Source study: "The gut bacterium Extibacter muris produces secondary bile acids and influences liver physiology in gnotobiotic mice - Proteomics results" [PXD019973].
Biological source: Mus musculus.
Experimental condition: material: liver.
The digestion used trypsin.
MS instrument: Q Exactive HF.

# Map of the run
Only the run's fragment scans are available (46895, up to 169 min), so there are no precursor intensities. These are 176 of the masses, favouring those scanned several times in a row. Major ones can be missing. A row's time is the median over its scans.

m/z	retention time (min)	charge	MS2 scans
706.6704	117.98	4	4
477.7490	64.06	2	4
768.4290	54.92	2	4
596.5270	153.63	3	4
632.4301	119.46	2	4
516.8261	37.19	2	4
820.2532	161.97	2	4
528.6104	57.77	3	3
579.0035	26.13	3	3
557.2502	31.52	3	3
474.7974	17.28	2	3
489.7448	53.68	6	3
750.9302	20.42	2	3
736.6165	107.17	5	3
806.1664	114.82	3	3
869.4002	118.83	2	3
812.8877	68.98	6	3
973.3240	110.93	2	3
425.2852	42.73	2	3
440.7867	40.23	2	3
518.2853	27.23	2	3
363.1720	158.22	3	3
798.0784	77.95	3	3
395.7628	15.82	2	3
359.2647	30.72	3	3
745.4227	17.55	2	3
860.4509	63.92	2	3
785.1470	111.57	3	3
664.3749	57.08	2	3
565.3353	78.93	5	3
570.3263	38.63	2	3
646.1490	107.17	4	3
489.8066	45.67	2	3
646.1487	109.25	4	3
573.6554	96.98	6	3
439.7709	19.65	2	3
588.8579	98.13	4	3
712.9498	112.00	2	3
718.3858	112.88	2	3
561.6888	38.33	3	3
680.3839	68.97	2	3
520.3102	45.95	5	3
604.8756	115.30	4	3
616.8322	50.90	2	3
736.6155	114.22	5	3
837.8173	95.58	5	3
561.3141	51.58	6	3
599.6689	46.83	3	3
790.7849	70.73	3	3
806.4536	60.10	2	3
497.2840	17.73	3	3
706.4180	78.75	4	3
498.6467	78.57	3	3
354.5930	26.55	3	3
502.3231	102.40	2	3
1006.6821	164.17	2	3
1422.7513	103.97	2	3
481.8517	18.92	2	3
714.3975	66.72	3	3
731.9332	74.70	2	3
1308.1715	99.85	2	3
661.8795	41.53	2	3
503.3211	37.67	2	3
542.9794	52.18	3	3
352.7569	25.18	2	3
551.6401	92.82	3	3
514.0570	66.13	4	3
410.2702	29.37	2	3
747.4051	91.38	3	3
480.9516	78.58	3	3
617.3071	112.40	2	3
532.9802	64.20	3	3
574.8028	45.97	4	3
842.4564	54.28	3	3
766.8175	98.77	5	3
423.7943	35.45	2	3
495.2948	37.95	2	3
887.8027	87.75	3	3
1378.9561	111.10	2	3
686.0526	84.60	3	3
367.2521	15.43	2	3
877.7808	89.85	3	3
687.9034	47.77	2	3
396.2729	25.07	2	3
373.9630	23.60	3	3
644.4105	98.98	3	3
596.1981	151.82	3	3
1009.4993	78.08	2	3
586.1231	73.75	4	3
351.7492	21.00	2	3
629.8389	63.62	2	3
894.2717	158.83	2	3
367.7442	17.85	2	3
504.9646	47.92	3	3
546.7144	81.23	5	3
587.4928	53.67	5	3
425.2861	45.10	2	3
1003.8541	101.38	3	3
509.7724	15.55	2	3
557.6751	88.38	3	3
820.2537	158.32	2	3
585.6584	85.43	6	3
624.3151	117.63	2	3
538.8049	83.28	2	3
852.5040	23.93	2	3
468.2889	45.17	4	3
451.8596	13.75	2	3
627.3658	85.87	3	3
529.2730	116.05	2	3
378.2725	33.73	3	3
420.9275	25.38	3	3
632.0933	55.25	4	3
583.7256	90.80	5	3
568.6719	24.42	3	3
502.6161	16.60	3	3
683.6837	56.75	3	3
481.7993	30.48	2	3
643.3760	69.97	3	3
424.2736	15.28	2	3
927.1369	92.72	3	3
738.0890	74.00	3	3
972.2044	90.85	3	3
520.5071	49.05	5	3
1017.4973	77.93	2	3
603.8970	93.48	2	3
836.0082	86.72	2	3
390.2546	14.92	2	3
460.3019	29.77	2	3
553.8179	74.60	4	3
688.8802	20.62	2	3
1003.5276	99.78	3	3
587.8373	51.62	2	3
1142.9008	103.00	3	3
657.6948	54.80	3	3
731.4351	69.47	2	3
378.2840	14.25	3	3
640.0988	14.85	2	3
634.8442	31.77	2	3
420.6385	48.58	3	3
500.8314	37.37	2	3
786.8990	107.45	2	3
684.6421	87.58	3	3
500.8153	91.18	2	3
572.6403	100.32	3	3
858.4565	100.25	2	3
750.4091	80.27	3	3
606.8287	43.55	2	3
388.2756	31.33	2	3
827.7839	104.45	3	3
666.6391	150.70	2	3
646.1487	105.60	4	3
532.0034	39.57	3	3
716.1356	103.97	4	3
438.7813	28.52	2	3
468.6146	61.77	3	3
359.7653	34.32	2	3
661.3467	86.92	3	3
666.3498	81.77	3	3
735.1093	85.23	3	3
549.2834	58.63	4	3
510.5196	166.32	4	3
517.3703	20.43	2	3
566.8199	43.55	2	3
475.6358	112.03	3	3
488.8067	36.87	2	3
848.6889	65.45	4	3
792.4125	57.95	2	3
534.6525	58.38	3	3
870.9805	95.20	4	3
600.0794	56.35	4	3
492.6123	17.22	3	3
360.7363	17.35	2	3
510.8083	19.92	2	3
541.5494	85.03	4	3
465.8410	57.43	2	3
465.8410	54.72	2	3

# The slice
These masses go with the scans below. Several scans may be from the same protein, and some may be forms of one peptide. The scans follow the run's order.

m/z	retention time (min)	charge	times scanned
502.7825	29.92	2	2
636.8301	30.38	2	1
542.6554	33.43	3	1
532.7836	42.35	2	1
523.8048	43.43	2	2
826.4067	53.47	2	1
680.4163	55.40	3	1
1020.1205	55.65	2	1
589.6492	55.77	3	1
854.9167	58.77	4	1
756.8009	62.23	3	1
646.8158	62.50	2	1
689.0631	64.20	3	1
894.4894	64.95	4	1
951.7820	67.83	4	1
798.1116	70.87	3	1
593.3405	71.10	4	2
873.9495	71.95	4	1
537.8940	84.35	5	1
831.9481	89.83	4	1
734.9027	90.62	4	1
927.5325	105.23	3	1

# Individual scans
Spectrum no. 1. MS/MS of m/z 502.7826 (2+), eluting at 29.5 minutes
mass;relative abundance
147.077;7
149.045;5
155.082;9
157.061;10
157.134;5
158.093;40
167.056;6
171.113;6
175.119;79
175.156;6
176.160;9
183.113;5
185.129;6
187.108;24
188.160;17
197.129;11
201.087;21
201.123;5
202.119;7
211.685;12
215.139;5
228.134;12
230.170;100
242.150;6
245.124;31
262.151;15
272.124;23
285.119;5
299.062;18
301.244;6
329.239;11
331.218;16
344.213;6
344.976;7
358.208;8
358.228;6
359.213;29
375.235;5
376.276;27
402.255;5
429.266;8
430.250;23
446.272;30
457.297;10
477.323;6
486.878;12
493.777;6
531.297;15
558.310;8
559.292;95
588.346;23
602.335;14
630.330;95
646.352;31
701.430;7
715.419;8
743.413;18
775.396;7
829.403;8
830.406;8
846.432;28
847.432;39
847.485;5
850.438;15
Marked peaks: 230.170 tag ion | 630.330 b4 | 559.292 b3 | 175.119 y1 | 158.093 y1-NH3 | 245.124 y2-NH3 | 646.352 y6 | 446.272 y4 | 359.213 b1 | 272.124 internal AEA | 430.250 b2 | 201.087 internal AE | 743.413 b5 | 331.218 a1 | 531.297 a3 | 262.151 y2 | 602.335 a4 | 715.419 a5 | 358.208 y3-NH3 | 493.777 parent-H2O++ | 185.129 internal AL | 183.113 internal LS-H2O | 375.235 y3 | 402.255 a2 | 201.123 internal LS | 157.134 internal AL-CO
Candidates, best first:
- (+229.16)-EAEALSR [high, 99%]

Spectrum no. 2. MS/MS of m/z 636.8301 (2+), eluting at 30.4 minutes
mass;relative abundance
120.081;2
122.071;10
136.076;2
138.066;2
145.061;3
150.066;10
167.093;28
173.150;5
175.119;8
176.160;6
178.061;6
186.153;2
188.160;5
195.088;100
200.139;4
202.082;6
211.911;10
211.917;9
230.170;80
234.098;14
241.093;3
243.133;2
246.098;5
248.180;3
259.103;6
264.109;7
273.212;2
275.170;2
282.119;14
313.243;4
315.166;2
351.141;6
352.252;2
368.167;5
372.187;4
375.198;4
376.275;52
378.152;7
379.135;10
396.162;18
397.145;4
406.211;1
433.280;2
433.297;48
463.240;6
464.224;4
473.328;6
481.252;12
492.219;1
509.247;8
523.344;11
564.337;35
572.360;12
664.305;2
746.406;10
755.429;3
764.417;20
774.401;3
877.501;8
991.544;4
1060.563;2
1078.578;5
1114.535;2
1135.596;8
Marked peaks: 195.088 b2 | 230.170 tag ion | 376.275 y1 | 433.297 y2 | 564.337 y3 | 167.093 a2 | 764.417 y5 | 396.162 b4 | 282.119 b3 | 481.252 a5 | 379.135 b4-NH3 | 746.406 y5-H2O | 877.501 y6 | 509.247 b5 | 1135.596 y9 | 378.152 b4-H2O | 264.109 b3-H2O | 259.103 internal GSN | 202.082 internal SN | 368.167 a4 | 1078.578 y8 | 372.187 internal GSNL | 991.544 y7 | 241.093 internal GSN-H2O | 145.061 internal GS | 315.166 internal SNL | 1060.563 y8-H2O | 243.133 internal LE | 492.219 b5-NH3
Candidates, best first:
- HGSNLEAMGK(+229.16) [high, 99%]

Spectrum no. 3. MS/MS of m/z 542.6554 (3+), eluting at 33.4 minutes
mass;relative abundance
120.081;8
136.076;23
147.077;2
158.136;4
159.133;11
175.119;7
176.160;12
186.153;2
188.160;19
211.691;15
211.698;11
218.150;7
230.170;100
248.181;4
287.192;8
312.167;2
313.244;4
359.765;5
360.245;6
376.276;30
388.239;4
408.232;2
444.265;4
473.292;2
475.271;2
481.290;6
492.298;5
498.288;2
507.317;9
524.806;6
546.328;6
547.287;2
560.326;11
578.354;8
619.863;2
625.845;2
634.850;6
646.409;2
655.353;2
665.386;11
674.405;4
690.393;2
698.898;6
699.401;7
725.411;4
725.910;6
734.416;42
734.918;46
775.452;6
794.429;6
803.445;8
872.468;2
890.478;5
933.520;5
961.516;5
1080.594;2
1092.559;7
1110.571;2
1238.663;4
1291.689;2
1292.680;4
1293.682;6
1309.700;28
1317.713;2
Marked peaks: 230.170 tag ion | 376.276 y1 | 665.386 y4 | 560.326 b7++ | 507.317 y2 | 287.192 b1 | 578.354 y3 | 360.245 a2 | 524.806 b6++ | 794.429 y5 | 481.290 b5++ | 388.239 b2 | 625.845 b8++ | 475.271 b3 | 619.863 y7++
Candidates, best first:
- (+229.16)-GTSK(+229.16)ESAMK(+229.16) [high, 99%]

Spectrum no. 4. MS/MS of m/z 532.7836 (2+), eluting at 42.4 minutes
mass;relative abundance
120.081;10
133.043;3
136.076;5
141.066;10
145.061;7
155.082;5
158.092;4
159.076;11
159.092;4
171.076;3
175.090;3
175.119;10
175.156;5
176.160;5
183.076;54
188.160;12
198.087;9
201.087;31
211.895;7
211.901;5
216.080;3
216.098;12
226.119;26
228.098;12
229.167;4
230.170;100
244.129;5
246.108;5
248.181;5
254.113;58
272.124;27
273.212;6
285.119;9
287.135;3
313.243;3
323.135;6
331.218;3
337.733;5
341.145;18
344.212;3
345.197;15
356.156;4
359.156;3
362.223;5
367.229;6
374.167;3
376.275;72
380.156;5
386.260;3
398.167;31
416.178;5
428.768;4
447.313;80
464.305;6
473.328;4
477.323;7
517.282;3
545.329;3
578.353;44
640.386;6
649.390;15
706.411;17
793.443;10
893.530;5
Marked peaks: 230.170 tag ion | 447.313 y2 | 376.275 y1 | 254.113 b3-H2O | 183.076 b2-H2O | 578.353 y3 | 398.167 b5-H2O | 201.087 b2 | 272.124 b3 | 341.145 b4-H2O | 706.411 y5 | 345.197 y5-NH3++ | 649.390 y4 | 216.098 internal ASG | 228.098 internal SAS-H2O | 159.076 internal SA | 793.443 y6 | 141.066 internal SA-H2O | 198.087 internal ASG-H2O | 145.061 internal SG | 244.129 a3 | 416.178 b5 | 246.108 internal SAS | 359.156 b4 | 287.135 internal ASGA
Candidates, best first:
- (+42.01)-ASASGAMAK(+229.16) [high, 99%]

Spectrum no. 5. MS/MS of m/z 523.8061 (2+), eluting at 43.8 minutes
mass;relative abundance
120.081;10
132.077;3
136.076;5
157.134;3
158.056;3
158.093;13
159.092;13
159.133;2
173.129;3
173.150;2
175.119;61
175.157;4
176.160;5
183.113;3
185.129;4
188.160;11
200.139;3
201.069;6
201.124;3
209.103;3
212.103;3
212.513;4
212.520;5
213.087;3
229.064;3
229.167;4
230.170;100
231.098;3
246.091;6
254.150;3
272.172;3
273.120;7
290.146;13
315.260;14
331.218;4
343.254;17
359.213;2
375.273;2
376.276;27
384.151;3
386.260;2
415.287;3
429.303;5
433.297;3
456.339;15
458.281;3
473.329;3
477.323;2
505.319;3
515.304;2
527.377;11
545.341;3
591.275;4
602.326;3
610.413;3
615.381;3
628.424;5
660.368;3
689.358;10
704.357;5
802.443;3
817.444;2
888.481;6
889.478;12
Marked peaks: 230.170 tag ion | 175.119 y1 | 343.254 b1 | 456.339 b2 | 315.260 a1 | 290.146 y2 | 158.093 y1-NH3 | 527.377 b3 | 273.120 y2-NH3 | 628.424 b4 | 704.357 y6 | 591.275 y5 | 610.413 b4-H2O
Candidates, best first:
- (+229.16)-ILATEDR [high, 99%]

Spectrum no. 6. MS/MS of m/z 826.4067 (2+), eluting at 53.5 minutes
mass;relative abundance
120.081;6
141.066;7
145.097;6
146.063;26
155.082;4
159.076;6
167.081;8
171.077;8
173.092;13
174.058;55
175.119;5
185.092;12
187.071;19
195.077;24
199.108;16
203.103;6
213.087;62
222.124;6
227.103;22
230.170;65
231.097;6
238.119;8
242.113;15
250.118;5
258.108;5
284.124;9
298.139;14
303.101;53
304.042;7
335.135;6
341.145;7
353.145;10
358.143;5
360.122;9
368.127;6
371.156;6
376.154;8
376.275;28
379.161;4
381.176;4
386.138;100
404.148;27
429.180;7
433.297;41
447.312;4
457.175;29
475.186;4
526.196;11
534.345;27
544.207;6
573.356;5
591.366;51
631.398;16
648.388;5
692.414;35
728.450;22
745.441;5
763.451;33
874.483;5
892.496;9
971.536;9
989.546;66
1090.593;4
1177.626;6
Marked peaks: 386.138 b3-H2O | 989.546 y8 | 230.170 tag ion | 213.087 internal ET-H2O | 174.058 b1 | 303.101 b2 | 591.366 y4 | 433.297 y2 | 692.414 y5 | 763.451 y6 | 457.175 b4-H2O | 376.275 y1 | 534.345 y3 | 404.148 b3 | 146.063 a1 | 227.103 internal PE | 199.108 internal TP | 298.139 internal PEA | 173.092 internal TA | 892.496 y7 | 971.536 y8-H2O | 376.154 a3 | 141.066 internal AS-H2O | 145.097 internal TA-CO | 1177.626 y10 | 544.207 b5-H2O | 231.097 internal ET | 159.076 internal AS | 203.103 internal ET-CO | 745.441 y6-H2O | 874.483 y7-H2O | 573.356 y4-H2O | 475.186 b4 | 155.082 internal TA-H2O | 1090.593 y9
Candidates, best first:
- (+42.01)-METASTPEATGTGK(+229.16) [high, 99%]

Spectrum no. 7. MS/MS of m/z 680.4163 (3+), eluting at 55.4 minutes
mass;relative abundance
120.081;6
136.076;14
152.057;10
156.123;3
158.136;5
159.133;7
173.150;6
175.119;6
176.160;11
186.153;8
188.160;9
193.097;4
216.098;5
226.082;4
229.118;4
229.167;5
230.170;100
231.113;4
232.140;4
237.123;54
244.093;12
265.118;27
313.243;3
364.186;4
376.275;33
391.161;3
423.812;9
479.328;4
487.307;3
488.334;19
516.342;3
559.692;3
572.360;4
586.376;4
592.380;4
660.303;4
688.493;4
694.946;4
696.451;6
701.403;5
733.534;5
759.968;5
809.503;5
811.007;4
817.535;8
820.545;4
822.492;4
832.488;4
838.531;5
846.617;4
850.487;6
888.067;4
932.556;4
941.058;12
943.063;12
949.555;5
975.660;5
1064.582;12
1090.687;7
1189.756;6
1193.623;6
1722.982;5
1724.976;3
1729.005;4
Marked peaks: 230.170 tag ion | 237.123 a2 | 376.275 y1 | 265.118 b2 | 488.334 y4++ | 136.076 Imm-Y | 1064.582 b7 | 423.812 y3++ | 1090.687 y5 | 850.487 b5 | 1193.623 b8 | 1189.756 y6 | 733.534 y2 | 838.531 y8++ | 949.555 b6 | 975.660 y4 | 701.403 internal EK(+229.16)VD | 479.328 y4-H2O++ | 822.492 a5 | 846.617 y3 | 832.488 b10++ | 364.186 b3 | 888.067 y9++ | 572.360 internal K(+229.16)VD | 229.118 internal VE | 592.380 y9+++ | 586.376 y6-H2O++ | 487.307 internal EK(+229.16)
Candidates, best first:
- TYVEK(+229.16)VDELK(+229.16)K(+229.16) [high, 99%]

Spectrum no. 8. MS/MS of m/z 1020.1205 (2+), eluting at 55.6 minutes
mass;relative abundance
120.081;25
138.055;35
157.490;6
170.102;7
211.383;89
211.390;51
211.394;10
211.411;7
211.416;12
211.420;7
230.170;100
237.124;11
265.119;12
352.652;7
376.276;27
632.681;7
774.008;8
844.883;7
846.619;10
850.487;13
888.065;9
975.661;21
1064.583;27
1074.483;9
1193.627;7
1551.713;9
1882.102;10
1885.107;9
The same neutral mass as scan 7, in a different charge state and at about the same time. Shared peaks include that scan's b2, b5, b7, b8, y1, y3, y4 and y9++.
Marked peaks: 230.170 tag ion | 376.276 y1 | 1064.583 b7 | 975.661 y4 | 850.487 b5 | 265.119 b2 | 237.124 a2 | 846.619 y3 | 888.065 y9++ | 774.008 y7++ | 1193.627 b8
Candidates, best first:
- TYVEK(+229.16)VDELK(+229.16)K(+229.16) [high, 99%]

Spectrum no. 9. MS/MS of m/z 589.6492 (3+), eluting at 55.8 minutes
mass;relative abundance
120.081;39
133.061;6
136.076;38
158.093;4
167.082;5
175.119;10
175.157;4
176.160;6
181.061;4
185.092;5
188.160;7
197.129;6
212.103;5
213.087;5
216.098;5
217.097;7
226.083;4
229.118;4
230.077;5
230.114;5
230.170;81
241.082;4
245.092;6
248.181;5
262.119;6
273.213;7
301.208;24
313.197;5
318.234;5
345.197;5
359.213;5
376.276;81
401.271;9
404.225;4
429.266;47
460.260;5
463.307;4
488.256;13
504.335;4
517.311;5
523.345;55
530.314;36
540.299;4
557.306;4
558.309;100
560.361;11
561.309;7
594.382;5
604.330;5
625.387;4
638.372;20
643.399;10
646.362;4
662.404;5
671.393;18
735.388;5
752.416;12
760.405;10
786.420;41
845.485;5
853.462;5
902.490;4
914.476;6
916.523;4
Marked peaks: 558.309 b3 | 230.170 tag ion | 376.276 y1 | 523.345 y2 | 429.266 b2 | 786.420 b5 | 120.081 Imm-F | 530.314 a3 | 301.208 b1 | 638.372 y3 | 671.393 b4 | 752.416 y4 | 643.399 a4 | 401.271 a2 | 273.213 a1 | 914.476 b6 | 216.098 internal TN | 212.103 internal QT-H2O | 735.388 y4-NH3 | 230.114 internal QT | 230.077 internal ND | 853.462 y5 | 229.118 internal ID | 540.299 b3-H2O
Candidates, best first:
- (+229.16)-AQEIDQTNDFK(+229.16) [high, 99%]

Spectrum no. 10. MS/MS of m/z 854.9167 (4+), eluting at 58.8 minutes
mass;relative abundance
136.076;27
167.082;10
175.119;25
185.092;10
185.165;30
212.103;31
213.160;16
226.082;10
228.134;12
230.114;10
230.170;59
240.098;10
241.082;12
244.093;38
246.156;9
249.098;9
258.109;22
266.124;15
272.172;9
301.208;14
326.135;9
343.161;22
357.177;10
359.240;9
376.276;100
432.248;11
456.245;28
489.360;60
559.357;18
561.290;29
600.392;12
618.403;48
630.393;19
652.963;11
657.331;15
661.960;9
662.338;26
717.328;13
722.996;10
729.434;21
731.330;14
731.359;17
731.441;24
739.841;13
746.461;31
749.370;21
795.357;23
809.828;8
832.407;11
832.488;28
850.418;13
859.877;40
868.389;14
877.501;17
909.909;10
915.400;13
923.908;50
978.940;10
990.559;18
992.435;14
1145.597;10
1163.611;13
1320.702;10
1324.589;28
Marked peaks: 376.276 y1 | 489.360 y2 | 230.170 tag ion | 923.908 b15++ | 618.403 y3 | 859.877 b14++ | 746.461 y4 | 212.103 internal TQ-H2O | 561.290 b3 | 1324.589 b11 | 662.338 b4 | 795.357 b13++ | 258.109 internal QE | 749.370 b5 | 729.434 y4-NH3 | 877.501 y5 | 731.359 b5-H2O | 266.124 internal HQ | 992.435 b16++ | 731.330 b12++ | 301.208 b1 | 850.418 b6 | 915.400 b15-NH3++ | 228.134 internal VQ | 600.392 y3-H2O | 432.248 b2 | 832.407 b6-H2O | 240.098 internal QE-H2O | 230.114 internal TQ | 357.177 internal VQE | 1320.702 y9 | 661.960 b16+++
Candidates, best first:
- (+229.16)-AMETSTQSSGDHQEQHISVQEMQELK(+229.16) [high, 99%]

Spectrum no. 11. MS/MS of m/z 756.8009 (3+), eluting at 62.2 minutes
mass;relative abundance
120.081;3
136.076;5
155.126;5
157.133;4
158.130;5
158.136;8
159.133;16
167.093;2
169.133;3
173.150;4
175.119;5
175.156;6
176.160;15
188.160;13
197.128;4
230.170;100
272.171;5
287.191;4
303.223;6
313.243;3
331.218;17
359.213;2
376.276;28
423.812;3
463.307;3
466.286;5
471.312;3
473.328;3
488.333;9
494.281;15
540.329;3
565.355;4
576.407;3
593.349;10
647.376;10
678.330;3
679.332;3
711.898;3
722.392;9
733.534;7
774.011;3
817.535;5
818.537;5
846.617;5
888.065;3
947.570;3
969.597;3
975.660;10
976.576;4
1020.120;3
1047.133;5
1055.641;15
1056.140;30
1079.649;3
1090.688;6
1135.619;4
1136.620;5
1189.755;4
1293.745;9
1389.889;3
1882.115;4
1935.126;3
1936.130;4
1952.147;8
Relative to scan 7, the neutral mass is about 229.15 Da heavier. The peaks in common include scan 7's y2, y3, y3++, y4, y4++, y5, y6 and y9++. Shifted by that mass: that scan's b2 to 494.281, b3 to 593.349, b5 to 1079.649, b7 to 1293.745.
Marked peaks: 230.170 tag ion | 376.276 y1 | 331.218 b1 | 494.281 b2 | 647.376 b7++ | 975.660 y4 | 593.349 b3 | 722.392 b4 | 488.333 y4++ | 1293.745 b7 | 733.534 y2 | 1090.688 y5 | 303.223 a1 | 466.286 a2 | 136.076 Imm-Y | 846.617 y3 | 565.355 a3 | 1189.755 y6 | 540.329 b5++ | 888.065 y9++ | 774.011 y7++ | 1079.649 b5 | 423.812 y3++ | 711.898 b8++ | 969.597 y10++
Candidates, best first:
- (+229.16)-TYVEK(+229.16)VDELK(+229.16)K(+229.16) [high, 99%]

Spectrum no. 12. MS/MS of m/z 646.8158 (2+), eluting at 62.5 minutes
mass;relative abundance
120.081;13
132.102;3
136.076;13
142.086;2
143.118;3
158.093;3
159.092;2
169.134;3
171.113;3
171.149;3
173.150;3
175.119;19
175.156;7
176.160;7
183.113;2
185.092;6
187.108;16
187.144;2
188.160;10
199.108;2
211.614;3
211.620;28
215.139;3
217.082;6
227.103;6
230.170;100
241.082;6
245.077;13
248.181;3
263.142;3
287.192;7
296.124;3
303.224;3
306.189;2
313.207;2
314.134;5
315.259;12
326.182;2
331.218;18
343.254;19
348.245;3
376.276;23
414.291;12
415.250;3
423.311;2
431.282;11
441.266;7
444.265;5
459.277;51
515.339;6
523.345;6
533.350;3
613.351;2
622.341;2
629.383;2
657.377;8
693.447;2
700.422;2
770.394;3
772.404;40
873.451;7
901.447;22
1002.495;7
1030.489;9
Marked peaks: 230.170 tag ion | 459.277 b2 | 772.404 b5 | 901.447 b6 | 331.218 b1 | 431.282 a2 | 1030.489 b7 | 657.377 b4 | 441.266 b2-H2O | 873.451 a6 | 1002.495 a7 | 314.134 internal PTD | 296.124 internal PTD-H2O | 263.142 y2 | 132.102 y1 | 303.224 a1 | 629.383 a4
Candidates, best first:
- (+229.16)-TQPTDEEML [high, 99%]

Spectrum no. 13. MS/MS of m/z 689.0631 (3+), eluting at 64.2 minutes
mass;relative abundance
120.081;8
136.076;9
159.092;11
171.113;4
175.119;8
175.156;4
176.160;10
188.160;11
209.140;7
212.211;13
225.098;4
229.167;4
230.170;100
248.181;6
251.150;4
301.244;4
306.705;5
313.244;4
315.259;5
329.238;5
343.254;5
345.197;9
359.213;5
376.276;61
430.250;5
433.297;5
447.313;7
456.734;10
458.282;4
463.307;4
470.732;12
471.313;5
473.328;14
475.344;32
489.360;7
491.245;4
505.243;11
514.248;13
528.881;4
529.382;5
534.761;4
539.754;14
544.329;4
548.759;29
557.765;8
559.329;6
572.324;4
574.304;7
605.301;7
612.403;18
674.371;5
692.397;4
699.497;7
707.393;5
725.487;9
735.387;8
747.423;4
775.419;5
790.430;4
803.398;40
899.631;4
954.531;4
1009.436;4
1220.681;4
Marked peaks: 230.170 tag ion | 376.276 y1 | 803.398 b5 | 475.344 y2 | 548.759 b8-H2O++ | 612.403 y3 | 514.248 b7++ | 470.732 b6++ | 505.243 b7-H2O++ | 725.487 y4 | 345.197 b1 | 557.765 b8++ | 605.301 b9-H2O++ | 559.329 b3 | 306.705 y3++ | 225.098 internal HS | 251.150 internal LH | 458.282 b2
Candidates, best first:
- (+229.16)-DLTEDHSSLLLHVK(+229.16) [high, 99%]

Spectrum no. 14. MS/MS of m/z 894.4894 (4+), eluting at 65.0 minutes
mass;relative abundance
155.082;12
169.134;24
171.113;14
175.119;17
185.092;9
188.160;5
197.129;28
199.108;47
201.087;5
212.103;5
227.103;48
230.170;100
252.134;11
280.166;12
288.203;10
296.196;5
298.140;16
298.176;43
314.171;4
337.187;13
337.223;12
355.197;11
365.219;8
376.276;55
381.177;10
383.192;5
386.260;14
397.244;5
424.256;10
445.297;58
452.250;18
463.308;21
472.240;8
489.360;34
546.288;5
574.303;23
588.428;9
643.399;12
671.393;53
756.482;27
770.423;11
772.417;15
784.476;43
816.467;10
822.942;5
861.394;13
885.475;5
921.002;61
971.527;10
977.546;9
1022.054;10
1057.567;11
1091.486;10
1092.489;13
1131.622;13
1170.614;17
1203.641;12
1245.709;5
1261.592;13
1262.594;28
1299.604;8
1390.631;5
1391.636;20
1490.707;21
Marked peaks: 230.170 tag ion | 921.002 y16++ | 445.297 b2 | 376.276 y1 | 671.393 b4 | 298.176 internal LSP | 784.476 b5 | 756.482 a5 | 463.308 y2 | 452.250 y7-NH3++ | 1170.614 y21++ | 298.140 internal PEA | 772.417 y13++ | 1203.641 y10 | 280.166 internal LSP-H2O | 643.399 a4 | 1057.567 y19++ | 252.134 internal PPG | 355.197 internal PGLS | 971.527 y17++ | 1022.054 y18++ | 977.546 y8 | 365.219 internal LPPG | 822.942 y14++
Candidates, best first:
- SK(+229.16)PELPPGLSPEATTPVTPSRPEGGETGLSK(+229.16) [fairly high, 90%]

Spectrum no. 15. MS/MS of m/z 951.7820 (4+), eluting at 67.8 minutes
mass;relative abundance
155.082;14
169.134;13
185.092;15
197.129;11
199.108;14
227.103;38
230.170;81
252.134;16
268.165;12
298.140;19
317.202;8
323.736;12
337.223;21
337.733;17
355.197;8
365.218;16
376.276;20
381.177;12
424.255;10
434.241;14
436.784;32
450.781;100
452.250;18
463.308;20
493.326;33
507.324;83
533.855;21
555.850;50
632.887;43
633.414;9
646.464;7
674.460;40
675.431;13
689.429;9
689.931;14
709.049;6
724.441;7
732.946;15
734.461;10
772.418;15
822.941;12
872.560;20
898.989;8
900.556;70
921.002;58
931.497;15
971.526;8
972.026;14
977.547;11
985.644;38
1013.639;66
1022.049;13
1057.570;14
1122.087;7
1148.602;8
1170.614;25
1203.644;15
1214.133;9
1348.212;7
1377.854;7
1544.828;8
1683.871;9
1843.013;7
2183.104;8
Against scan 14, this peptide measures about 229.17 Da heavier. Recurring here: scan 14's y10, y13++, y14++, y16++, y17++, y18++, y19++ and y21++. Moved by the same mass: scan 14's b2 to 674.460, b4 to 900.556, b5 to 1013.639.
Marked peaks: 450.781 b4++ | 507.324 b5++ | 230.170 tag ion | 900.556 b4 | 1013.639 b5 | 921.002 y16++ | 555.850 b6++ | 632.887 b8++ | 674.460 b2 | 227.103 internal PE | 985.644 a5 | 1170.614 y21++ | 872.560 a4 | 376.276 y1 | 463.308 y2 | 298.140 internal PEA | 452.250 y7-NH3++ | 337.733 b2++ | 365.218 internal LPPG | 252.134 internal PPG | 732.946 b10++ | 1203.644 y10 | 185.092 internal SP | 772.418 y13++ | 972.026 y17++ 13C | 199.108 internal TP | 155.082 internal PG | 689.931 b9++ 13C | 1057.570 y19++ | 1022.049 y18++ | 169.134 internal PV-CO | 268.165 internal PGL | 822.941 y14++ | 197.129 internal PV | 977.547 y8 | 734.461 y5 | 633.414 y4 | 1214.133 y22++ | 689.429 b9++ | 355.197 internal PGLS | 971.526 y17++ | 317.202 b1 | 1122.087 y20++ | 1377.854 b9 | 646.464 a2
Candidates, best first:
- (+229.16)-SK(+229.16)PELPPGLSPEATTPVTPSRPEGGETGLSK(+229.16) [high, 99%]

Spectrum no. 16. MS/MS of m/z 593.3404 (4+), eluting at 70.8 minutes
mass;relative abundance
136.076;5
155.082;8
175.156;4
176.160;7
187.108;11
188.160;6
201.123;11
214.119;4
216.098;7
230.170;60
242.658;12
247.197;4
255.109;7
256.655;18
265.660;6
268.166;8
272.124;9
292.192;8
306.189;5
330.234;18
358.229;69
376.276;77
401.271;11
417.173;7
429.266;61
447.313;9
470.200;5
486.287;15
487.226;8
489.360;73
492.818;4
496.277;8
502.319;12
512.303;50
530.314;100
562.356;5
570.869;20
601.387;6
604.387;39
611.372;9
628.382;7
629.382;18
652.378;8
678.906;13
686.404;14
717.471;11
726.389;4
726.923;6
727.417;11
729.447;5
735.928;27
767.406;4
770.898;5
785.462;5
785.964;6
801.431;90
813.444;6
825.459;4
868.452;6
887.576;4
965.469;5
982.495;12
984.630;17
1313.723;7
Marked peaks: 530.314 b3 | 801.431 b6 | 376.276 y1 | 489.360 y2 | 358.229 b1 | 429.266 b2 | 230.170 tag ion | 512.303 b3-H2O | 604.387 y3 | 735.928 y11++ | 570.869 y8++ | 330.234 a1 | 629.382 b4 | 984.630 y7 | 686.404 b5 | 678.906 y10++ | 502.319 a3 | 727.417 y11-NH3++ | 401.271 a2 | 201.123 internal TV | 717.471 y4 | 272.124 internal VGD | 611.372 b4-H2O | 496.277 internal PGLLD | 487.226 internal NTDR | 268.166 internal PGL | 155.082 internal PG | 216.098 internal NT | 628.382 y9++ | 601.387 a4 | 726.923 y11-H2O++ | 785.964 y12++ 13C | 785.462 y12++ | 562.356 y8-NH3++ | 770.898 b13++ | 492.818 y7++ | 214.119 internal VN | 887.576 y6
Candidates, best first:
- (+229.16)-QATVGDVNTDRPGLLDLK(+229.16) [high, 99%]

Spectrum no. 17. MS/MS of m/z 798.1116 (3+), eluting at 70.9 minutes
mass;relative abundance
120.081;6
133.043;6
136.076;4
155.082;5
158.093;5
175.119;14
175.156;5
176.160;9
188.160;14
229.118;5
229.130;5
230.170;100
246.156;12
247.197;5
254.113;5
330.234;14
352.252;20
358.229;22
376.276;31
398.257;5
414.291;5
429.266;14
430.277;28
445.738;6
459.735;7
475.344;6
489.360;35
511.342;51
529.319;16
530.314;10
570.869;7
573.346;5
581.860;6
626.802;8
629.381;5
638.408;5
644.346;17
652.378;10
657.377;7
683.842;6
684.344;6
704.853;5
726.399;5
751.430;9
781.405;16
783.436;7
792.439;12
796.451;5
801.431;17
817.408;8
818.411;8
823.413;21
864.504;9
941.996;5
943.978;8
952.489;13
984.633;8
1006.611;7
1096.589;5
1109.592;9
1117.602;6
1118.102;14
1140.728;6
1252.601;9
Compared with scan 16, the neutral mass is about 21.98 Da heavier. The peaks in common include scan 16's b1, b2, b3, b4, y1, y2, y7 and y8++. Shifted by that mass: scan 16's b6 to 823.413.
Marked peaks: 230.170 tag ion | 489.360 y2 | 376.276 y1 | 358.229 b1 | 823.413 b6 | 330.234 a1 | 429.266 b2 | 952.489 b16++ | 792.439 parent-NH3+++ | 530.314 b3 | 1252.601 b10 | 943.978 b16-NH3++ | 984.633 y7 | 570.869 y8++ | 1140.728 y8 | 629.381 b4 | 704.853 b11++
Candidates, best first:
- (+229.16)-QATVGDVNTDRPGLLDLK(+229.16) with a sodium ion in place of a proton (+21.982 Da); the site is not settled [fairly high, 90%]

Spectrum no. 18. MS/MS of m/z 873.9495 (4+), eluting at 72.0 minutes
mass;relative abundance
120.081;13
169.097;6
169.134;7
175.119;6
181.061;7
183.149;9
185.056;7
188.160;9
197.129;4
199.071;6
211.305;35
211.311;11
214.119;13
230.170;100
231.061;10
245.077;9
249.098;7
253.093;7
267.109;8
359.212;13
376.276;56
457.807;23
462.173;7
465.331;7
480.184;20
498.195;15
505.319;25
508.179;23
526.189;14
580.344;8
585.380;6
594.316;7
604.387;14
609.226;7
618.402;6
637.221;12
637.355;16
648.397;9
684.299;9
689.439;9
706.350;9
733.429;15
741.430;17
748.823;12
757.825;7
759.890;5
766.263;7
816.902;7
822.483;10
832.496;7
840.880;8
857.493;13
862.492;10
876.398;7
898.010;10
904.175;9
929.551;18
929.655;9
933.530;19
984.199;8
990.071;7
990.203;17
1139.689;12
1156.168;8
Marked peaks: 230.170 tag ion | 376.276 y1 | 505.319 y2 | 508.179 b5-H2O | 933.530 y15++ | 929.551 y6 | 741.430 y11++ | 733.429 y4 | 498.195 a5 | 604.387 y3 | 526.189 b5 | 748.823 b11-H2O++ | 1139.689 y8 | 637.221 b6-H2O | 898.010 y14++ | 822.483 y18+++ | 862.492 y13++ | 245.077 internal ED | 684.299 b10-H2O++ | 648.397 y9++ | 267.109 internal HE | 840.880 b13-H2O++ | 832.496 y5 | 990.071 y16++ | 169.134 internal PV-CO | 876.398 b14-H2O++ | 249.098 internal HE-H2O | 757.825 b11++ | 766.263 b7-H2O | 253.093 internal DH | 199.071 b2-H2O | 197.129 internal PV
Candidates, best first:
- ESGDHEEEDK(+229.16)EIAALEGERPLPVEVEK(+229.16) [high, 99%]

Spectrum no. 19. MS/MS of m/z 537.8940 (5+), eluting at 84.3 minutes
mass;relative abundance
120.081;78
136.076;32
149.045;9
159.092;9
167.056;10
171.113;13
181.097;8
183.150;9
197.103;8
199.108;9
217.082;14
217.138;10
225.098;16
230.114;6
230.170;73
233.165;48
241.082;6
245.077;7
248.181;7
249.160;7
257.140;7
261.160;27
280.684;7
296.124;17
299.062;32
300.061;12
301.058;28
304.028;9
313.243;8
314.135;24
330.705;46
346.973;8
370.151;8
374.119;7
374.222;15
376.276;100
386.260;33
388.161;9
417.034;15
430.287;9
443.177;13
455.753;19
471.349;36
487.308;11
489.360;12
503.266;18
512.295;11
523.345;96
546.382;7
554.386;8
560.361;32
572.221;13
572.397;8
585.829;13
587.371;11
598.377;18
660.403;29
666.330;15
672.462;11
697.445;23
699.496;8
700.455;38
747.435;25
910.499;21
Marked peaks: 376.276 y1 | 523.345 y2 | 120.081 Imm-F | 230.170 tag ion | 233.165 internal LF-CO | 330.705 y3++ | 700.455 b4 | 471.349 b2 | 136.076 Imm-Y | 660.403 y3 | 261.160 internal LF | 747.435 y4 | 314.135 internal PTD | 910.499 y5 | 455.753 y5++ | 296.124 internal PTD-H2O | 225.098 internal SH | 374.222 y4++ | 217.082 internal TD | 171.113 internal PT-CO | 572.221 internal PTDEE | 443.177 internal PTDE | 585.829 y7++ | 587.371 internal K(+229.16)TQ | 672.462 a4 | 512.295 y6++ | 388.161 internal YSH | 199.108 internal PT | 572.397 b3 | 370.151 internal YSH-H2O | 181.097 internal PT-H2O | 197.103 internal SH-CO | 554.386 b3-H2O | 245.077 internal DE | 374.119 internal DEE | 230.114 internal TQ
Candidates, best first:
- LK(+229.16)TQPTDEEMLFIYSHFK(+229.16) [high, 99%]

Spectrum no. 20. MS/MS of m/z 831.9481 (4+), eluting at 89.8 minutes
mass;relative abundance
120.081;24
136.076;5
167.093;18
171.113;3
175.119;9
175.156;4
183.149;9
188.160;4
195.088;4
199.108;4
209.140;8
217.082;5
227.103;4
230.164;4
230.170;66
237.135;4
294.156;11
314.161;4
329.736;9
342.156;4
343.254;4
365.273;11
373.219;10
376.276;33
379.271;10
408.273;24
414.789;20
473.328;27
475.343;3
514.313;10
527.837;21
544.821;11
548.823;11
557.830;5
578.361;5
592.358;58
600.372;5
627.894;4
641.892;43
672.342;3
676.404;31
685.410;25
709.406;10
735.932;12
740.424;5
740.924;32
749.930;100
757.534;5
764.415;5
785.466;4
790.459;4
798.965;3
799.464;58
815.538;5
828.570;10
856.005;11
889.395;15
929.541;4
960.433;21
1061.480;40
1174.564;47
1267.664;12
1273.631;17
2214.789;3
Marked peaks: 749.930 b10++ | 230.170 tag ion | 799.464 b11++ | 592.358 b7++ | 1174.564 y11 | 641.892 b8++ | 1061.480 y10 | 740.924 b10-H2O++ | 676.404 b9-H2O++ | 685.410 b9++ | 120.081 Imm-F | 960.433 y9 | 527.837 b6++ | 414.789 b4++ | 167.093 internal GH-CO | 1273.631 y12 | 889.395 y8 | 856.005 b12++ | 294.156 internal GHV | 828.570 b4 | 373.219 y3 | 379.271 b3++ | 175.119 y1 | 329.736 b2++ | 209.140 internal HV-CO | 757.534 b3 | 217.082 internal SE | 790.459 b11-H2O++ | 342.156 internal FGH | 227.103 internal PE | 199.108 internal PT | 929.541 b13++ | 237.135 internal HV | 195.088 internal GH | 672.342 y6 | 171.113 internal VA
Candidates, best first:
- (+229.16)-AK(+229.16)VAPEEVSEVIFGHVLTAGC(+57.02)GQNPTR [high, 99%]

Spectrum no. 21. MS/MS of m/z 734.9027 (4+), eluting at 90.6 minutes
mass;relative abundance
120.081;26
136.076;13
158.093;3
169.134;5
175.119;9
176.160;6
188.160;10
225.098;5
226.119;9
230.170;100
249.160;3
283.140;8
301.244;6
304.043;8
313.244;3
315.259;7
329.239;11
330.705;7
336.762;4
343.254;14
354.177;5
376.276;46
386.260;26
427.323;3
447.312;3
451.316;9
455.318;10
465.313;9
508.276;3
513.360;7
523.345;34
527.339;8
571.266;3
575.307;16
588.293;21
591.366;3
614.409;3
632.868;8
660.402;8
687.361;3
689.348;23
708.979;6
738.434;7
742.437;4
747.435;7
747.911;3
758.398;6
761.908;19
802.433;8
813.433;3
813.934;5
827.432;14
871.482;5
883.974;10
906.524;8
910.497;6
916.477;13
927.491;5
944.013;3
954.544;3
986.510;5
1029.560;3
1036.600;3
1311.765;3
Relative to scan 19, this peptide measures about 251.15 Da heavier. Shared peaks include scan 19's y1, y2, y3, y3++, y4 and y5.
Marked peaks: 230.170 tag ion | 376.276 y1 | 523.345 y2 | 120.081 Imm-F | 761.908 b9++ | 827.432 b10++ | 343.254 b1 | 136.076 Imm-Y | 883.974 b11++ | 465.313 b4++ | 660.402 y3 | 632.868 b7++ | 330.705 y3++ | 315.259 a1 | 747.435 y4 | 910.497 y5
Candidates, best first:
- (+229.16)-LK(+229.16)TQPTDEEMLFIYSHFK(+229.16), carrying a sodium ion in place of a proton (+21.982 Da) at an undetermined site [fairly high, 90%]

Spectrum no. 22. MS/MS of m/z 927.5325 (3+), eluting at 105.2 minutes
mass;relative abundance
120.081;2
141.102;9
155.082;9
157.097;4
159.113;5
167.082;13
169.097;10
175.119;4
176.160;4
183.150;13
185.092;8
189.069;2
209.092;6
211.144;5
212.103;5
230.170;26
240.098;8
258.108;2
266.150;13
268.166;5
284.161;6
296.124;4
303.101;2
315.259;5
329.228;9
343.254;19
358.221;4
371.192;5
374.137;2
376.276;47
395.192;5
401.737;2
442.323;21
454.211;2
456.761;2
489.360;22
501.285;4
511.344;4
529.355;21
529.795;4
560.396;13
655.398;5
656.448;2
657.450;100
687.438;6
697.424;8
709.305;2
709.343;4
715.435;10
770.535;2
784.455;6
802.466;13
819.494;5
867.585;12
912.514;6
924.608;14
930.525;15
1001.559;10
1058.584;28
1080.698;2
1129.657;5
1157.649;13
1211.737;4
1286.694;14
Marked peaks: 657.450 y4 | 376.276 y1 | 1058.584 b8 | 230.170 tag ion | 489.360 y2 | 442.323 b2 | 529.355 b3 | 343.254 b1 | 930.525 b6 | 1286.694 b10 | 924.608 y7 | 560.396 y3 | 802.466 b5 | 167.082 internal PS-H2O | 183.150 internal PI-CO | 1157.649 b9 | 266.150 internal PSV-H2O | 867.585 y6 | 715.435 b4 | 169.097 internal PA | 1001.559 b7 | 329.228 y4++ | 141.102 internal PA-CO | 155.082 internal GP | 697.424 b4-H2O | 185.092 internal PS | 284.161 internal PSV | 912.514 b6-H2O | 784.455 b5-H2O | 687.438 a4 | 211.144 internal PI | 315.259 a1 | 268.166 internal GPI | 1129.657 a9 | 1211.737 y10 | 157.097 internal GV | 511.344 b3-H2O | 770.535 y5 | 189.069 internal MG | 1080.698 y9
Candidates, best first:
- (+229.16)-IVSWSQAGVEPSVMGVGPIPAIK(+229.16) [high, 99%]

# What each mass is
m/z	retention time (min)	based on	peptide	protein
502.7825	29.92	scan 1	(+229.16)-EAEALSR	Pym1
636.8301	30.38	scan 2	HGSNLEAMGK(+229.16)	Acat2
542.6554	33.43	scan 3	(+229.16)-GTSK(+229.16)ESAMK(+229.16)	Dbi
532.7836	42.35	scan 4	(+42.01)-ASASGAMAK(+229.16)	Vapa
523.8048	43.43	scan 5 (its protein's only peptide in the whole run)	(+229.16)-ILATEDR	Rab9a (rests on one peptide)
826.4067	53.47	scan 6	(+42.01)-METASTPEATGTGK(+229.16)	Pym1
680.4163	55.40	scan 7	TYVEK(+229.16)VDELK(+229.16)K(+229.16)	Dbi
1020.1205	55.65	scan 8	TYVEK(+229.16)VDELK(+229.16)K(+229.16)	Dbi
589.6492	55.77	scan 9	(+229.16)-AQEIDQTNDFK(+229.16)	Ivd
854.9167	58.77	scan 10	(+229.16)-AMETSTQSSGDHQEQHISVQEMQELK(+229.16)	Tpr
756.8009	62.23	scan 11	(+229.16)-TYVEK(+229.16)VDELK(+229.16)K(+229.16)	Dbi
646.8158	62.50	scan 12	(+229.16)-TQPTDEEML	Dbi
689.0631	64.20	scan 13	(+229.16)-DLTEDHSSLLLHVK(+229.16)	Asgr1
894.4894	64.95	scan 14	SK(+229.16)PELPPGLSPEATTPVTPSRPEGGETGLSK(+229.16)	Pym1
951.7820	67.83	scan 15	(+229.16)-SK(+229.16)PELPPGLSPEATTPVTPSRPEGGETGLSK(+229.16)	Pym1
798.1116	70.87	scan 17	(+229.16)-QATVGDVNTDRPGLLDLK(+229.16) + a sodium ion in place of a proton (+21.982 Da) (site open)	Dbi
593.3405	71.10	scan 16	(+229.16)-QATVGDVNTDRPGLLDLK(+229.16)	Dbi
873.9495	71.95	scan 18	ESGDHEEEDK(+229.16)EIAALEGERPLPVEVEK(+229.16)	Hdgf
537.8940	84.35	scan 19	LK(+229.16)TQPTDEEMLFIYSHFK(+229.16)	Dbi
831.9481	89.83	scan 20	(+229.16)-AK(+229.16)VAPEEVSEVIFGHVLTAGC(+57.02)GQNPTR	Acat2
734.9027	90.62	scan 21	(+229.16)-LK(+229.16)TQPTDEEMLFIYSHFK(+229.16) plus a sodium ion in place of a proton (+21.982 Da), site not determined	Dbi
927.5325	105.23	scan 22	(+229.16)-IVSWSQAGVEPSVMGVGPIPAIK(+229.16)	Acat2

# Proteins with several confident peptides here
- Scans 1, 6, 14 and 15: 3 peptides of Partner of Y14 and mago (Pym1, Q8CHP5). These scans cover residues 1-14, 55-85 and 104-110 of its 203 residues.
- Scans 2, 20 and 22: 3 peptides of Acetyl-CoA acetyltransferase, cytosolic (Acat2, Q8CAY6). These scans cover residues 45-71, 224-233 and 280-302 of its 397 residues.
- Scans 3, 7, 8, 11, 12, 16, 17, 19 and 21: 5 peptides of Acyl-CoA-binding protein (Dbi, P31786). These scans cover residues 16-51 and 64-83 of its 87 residues.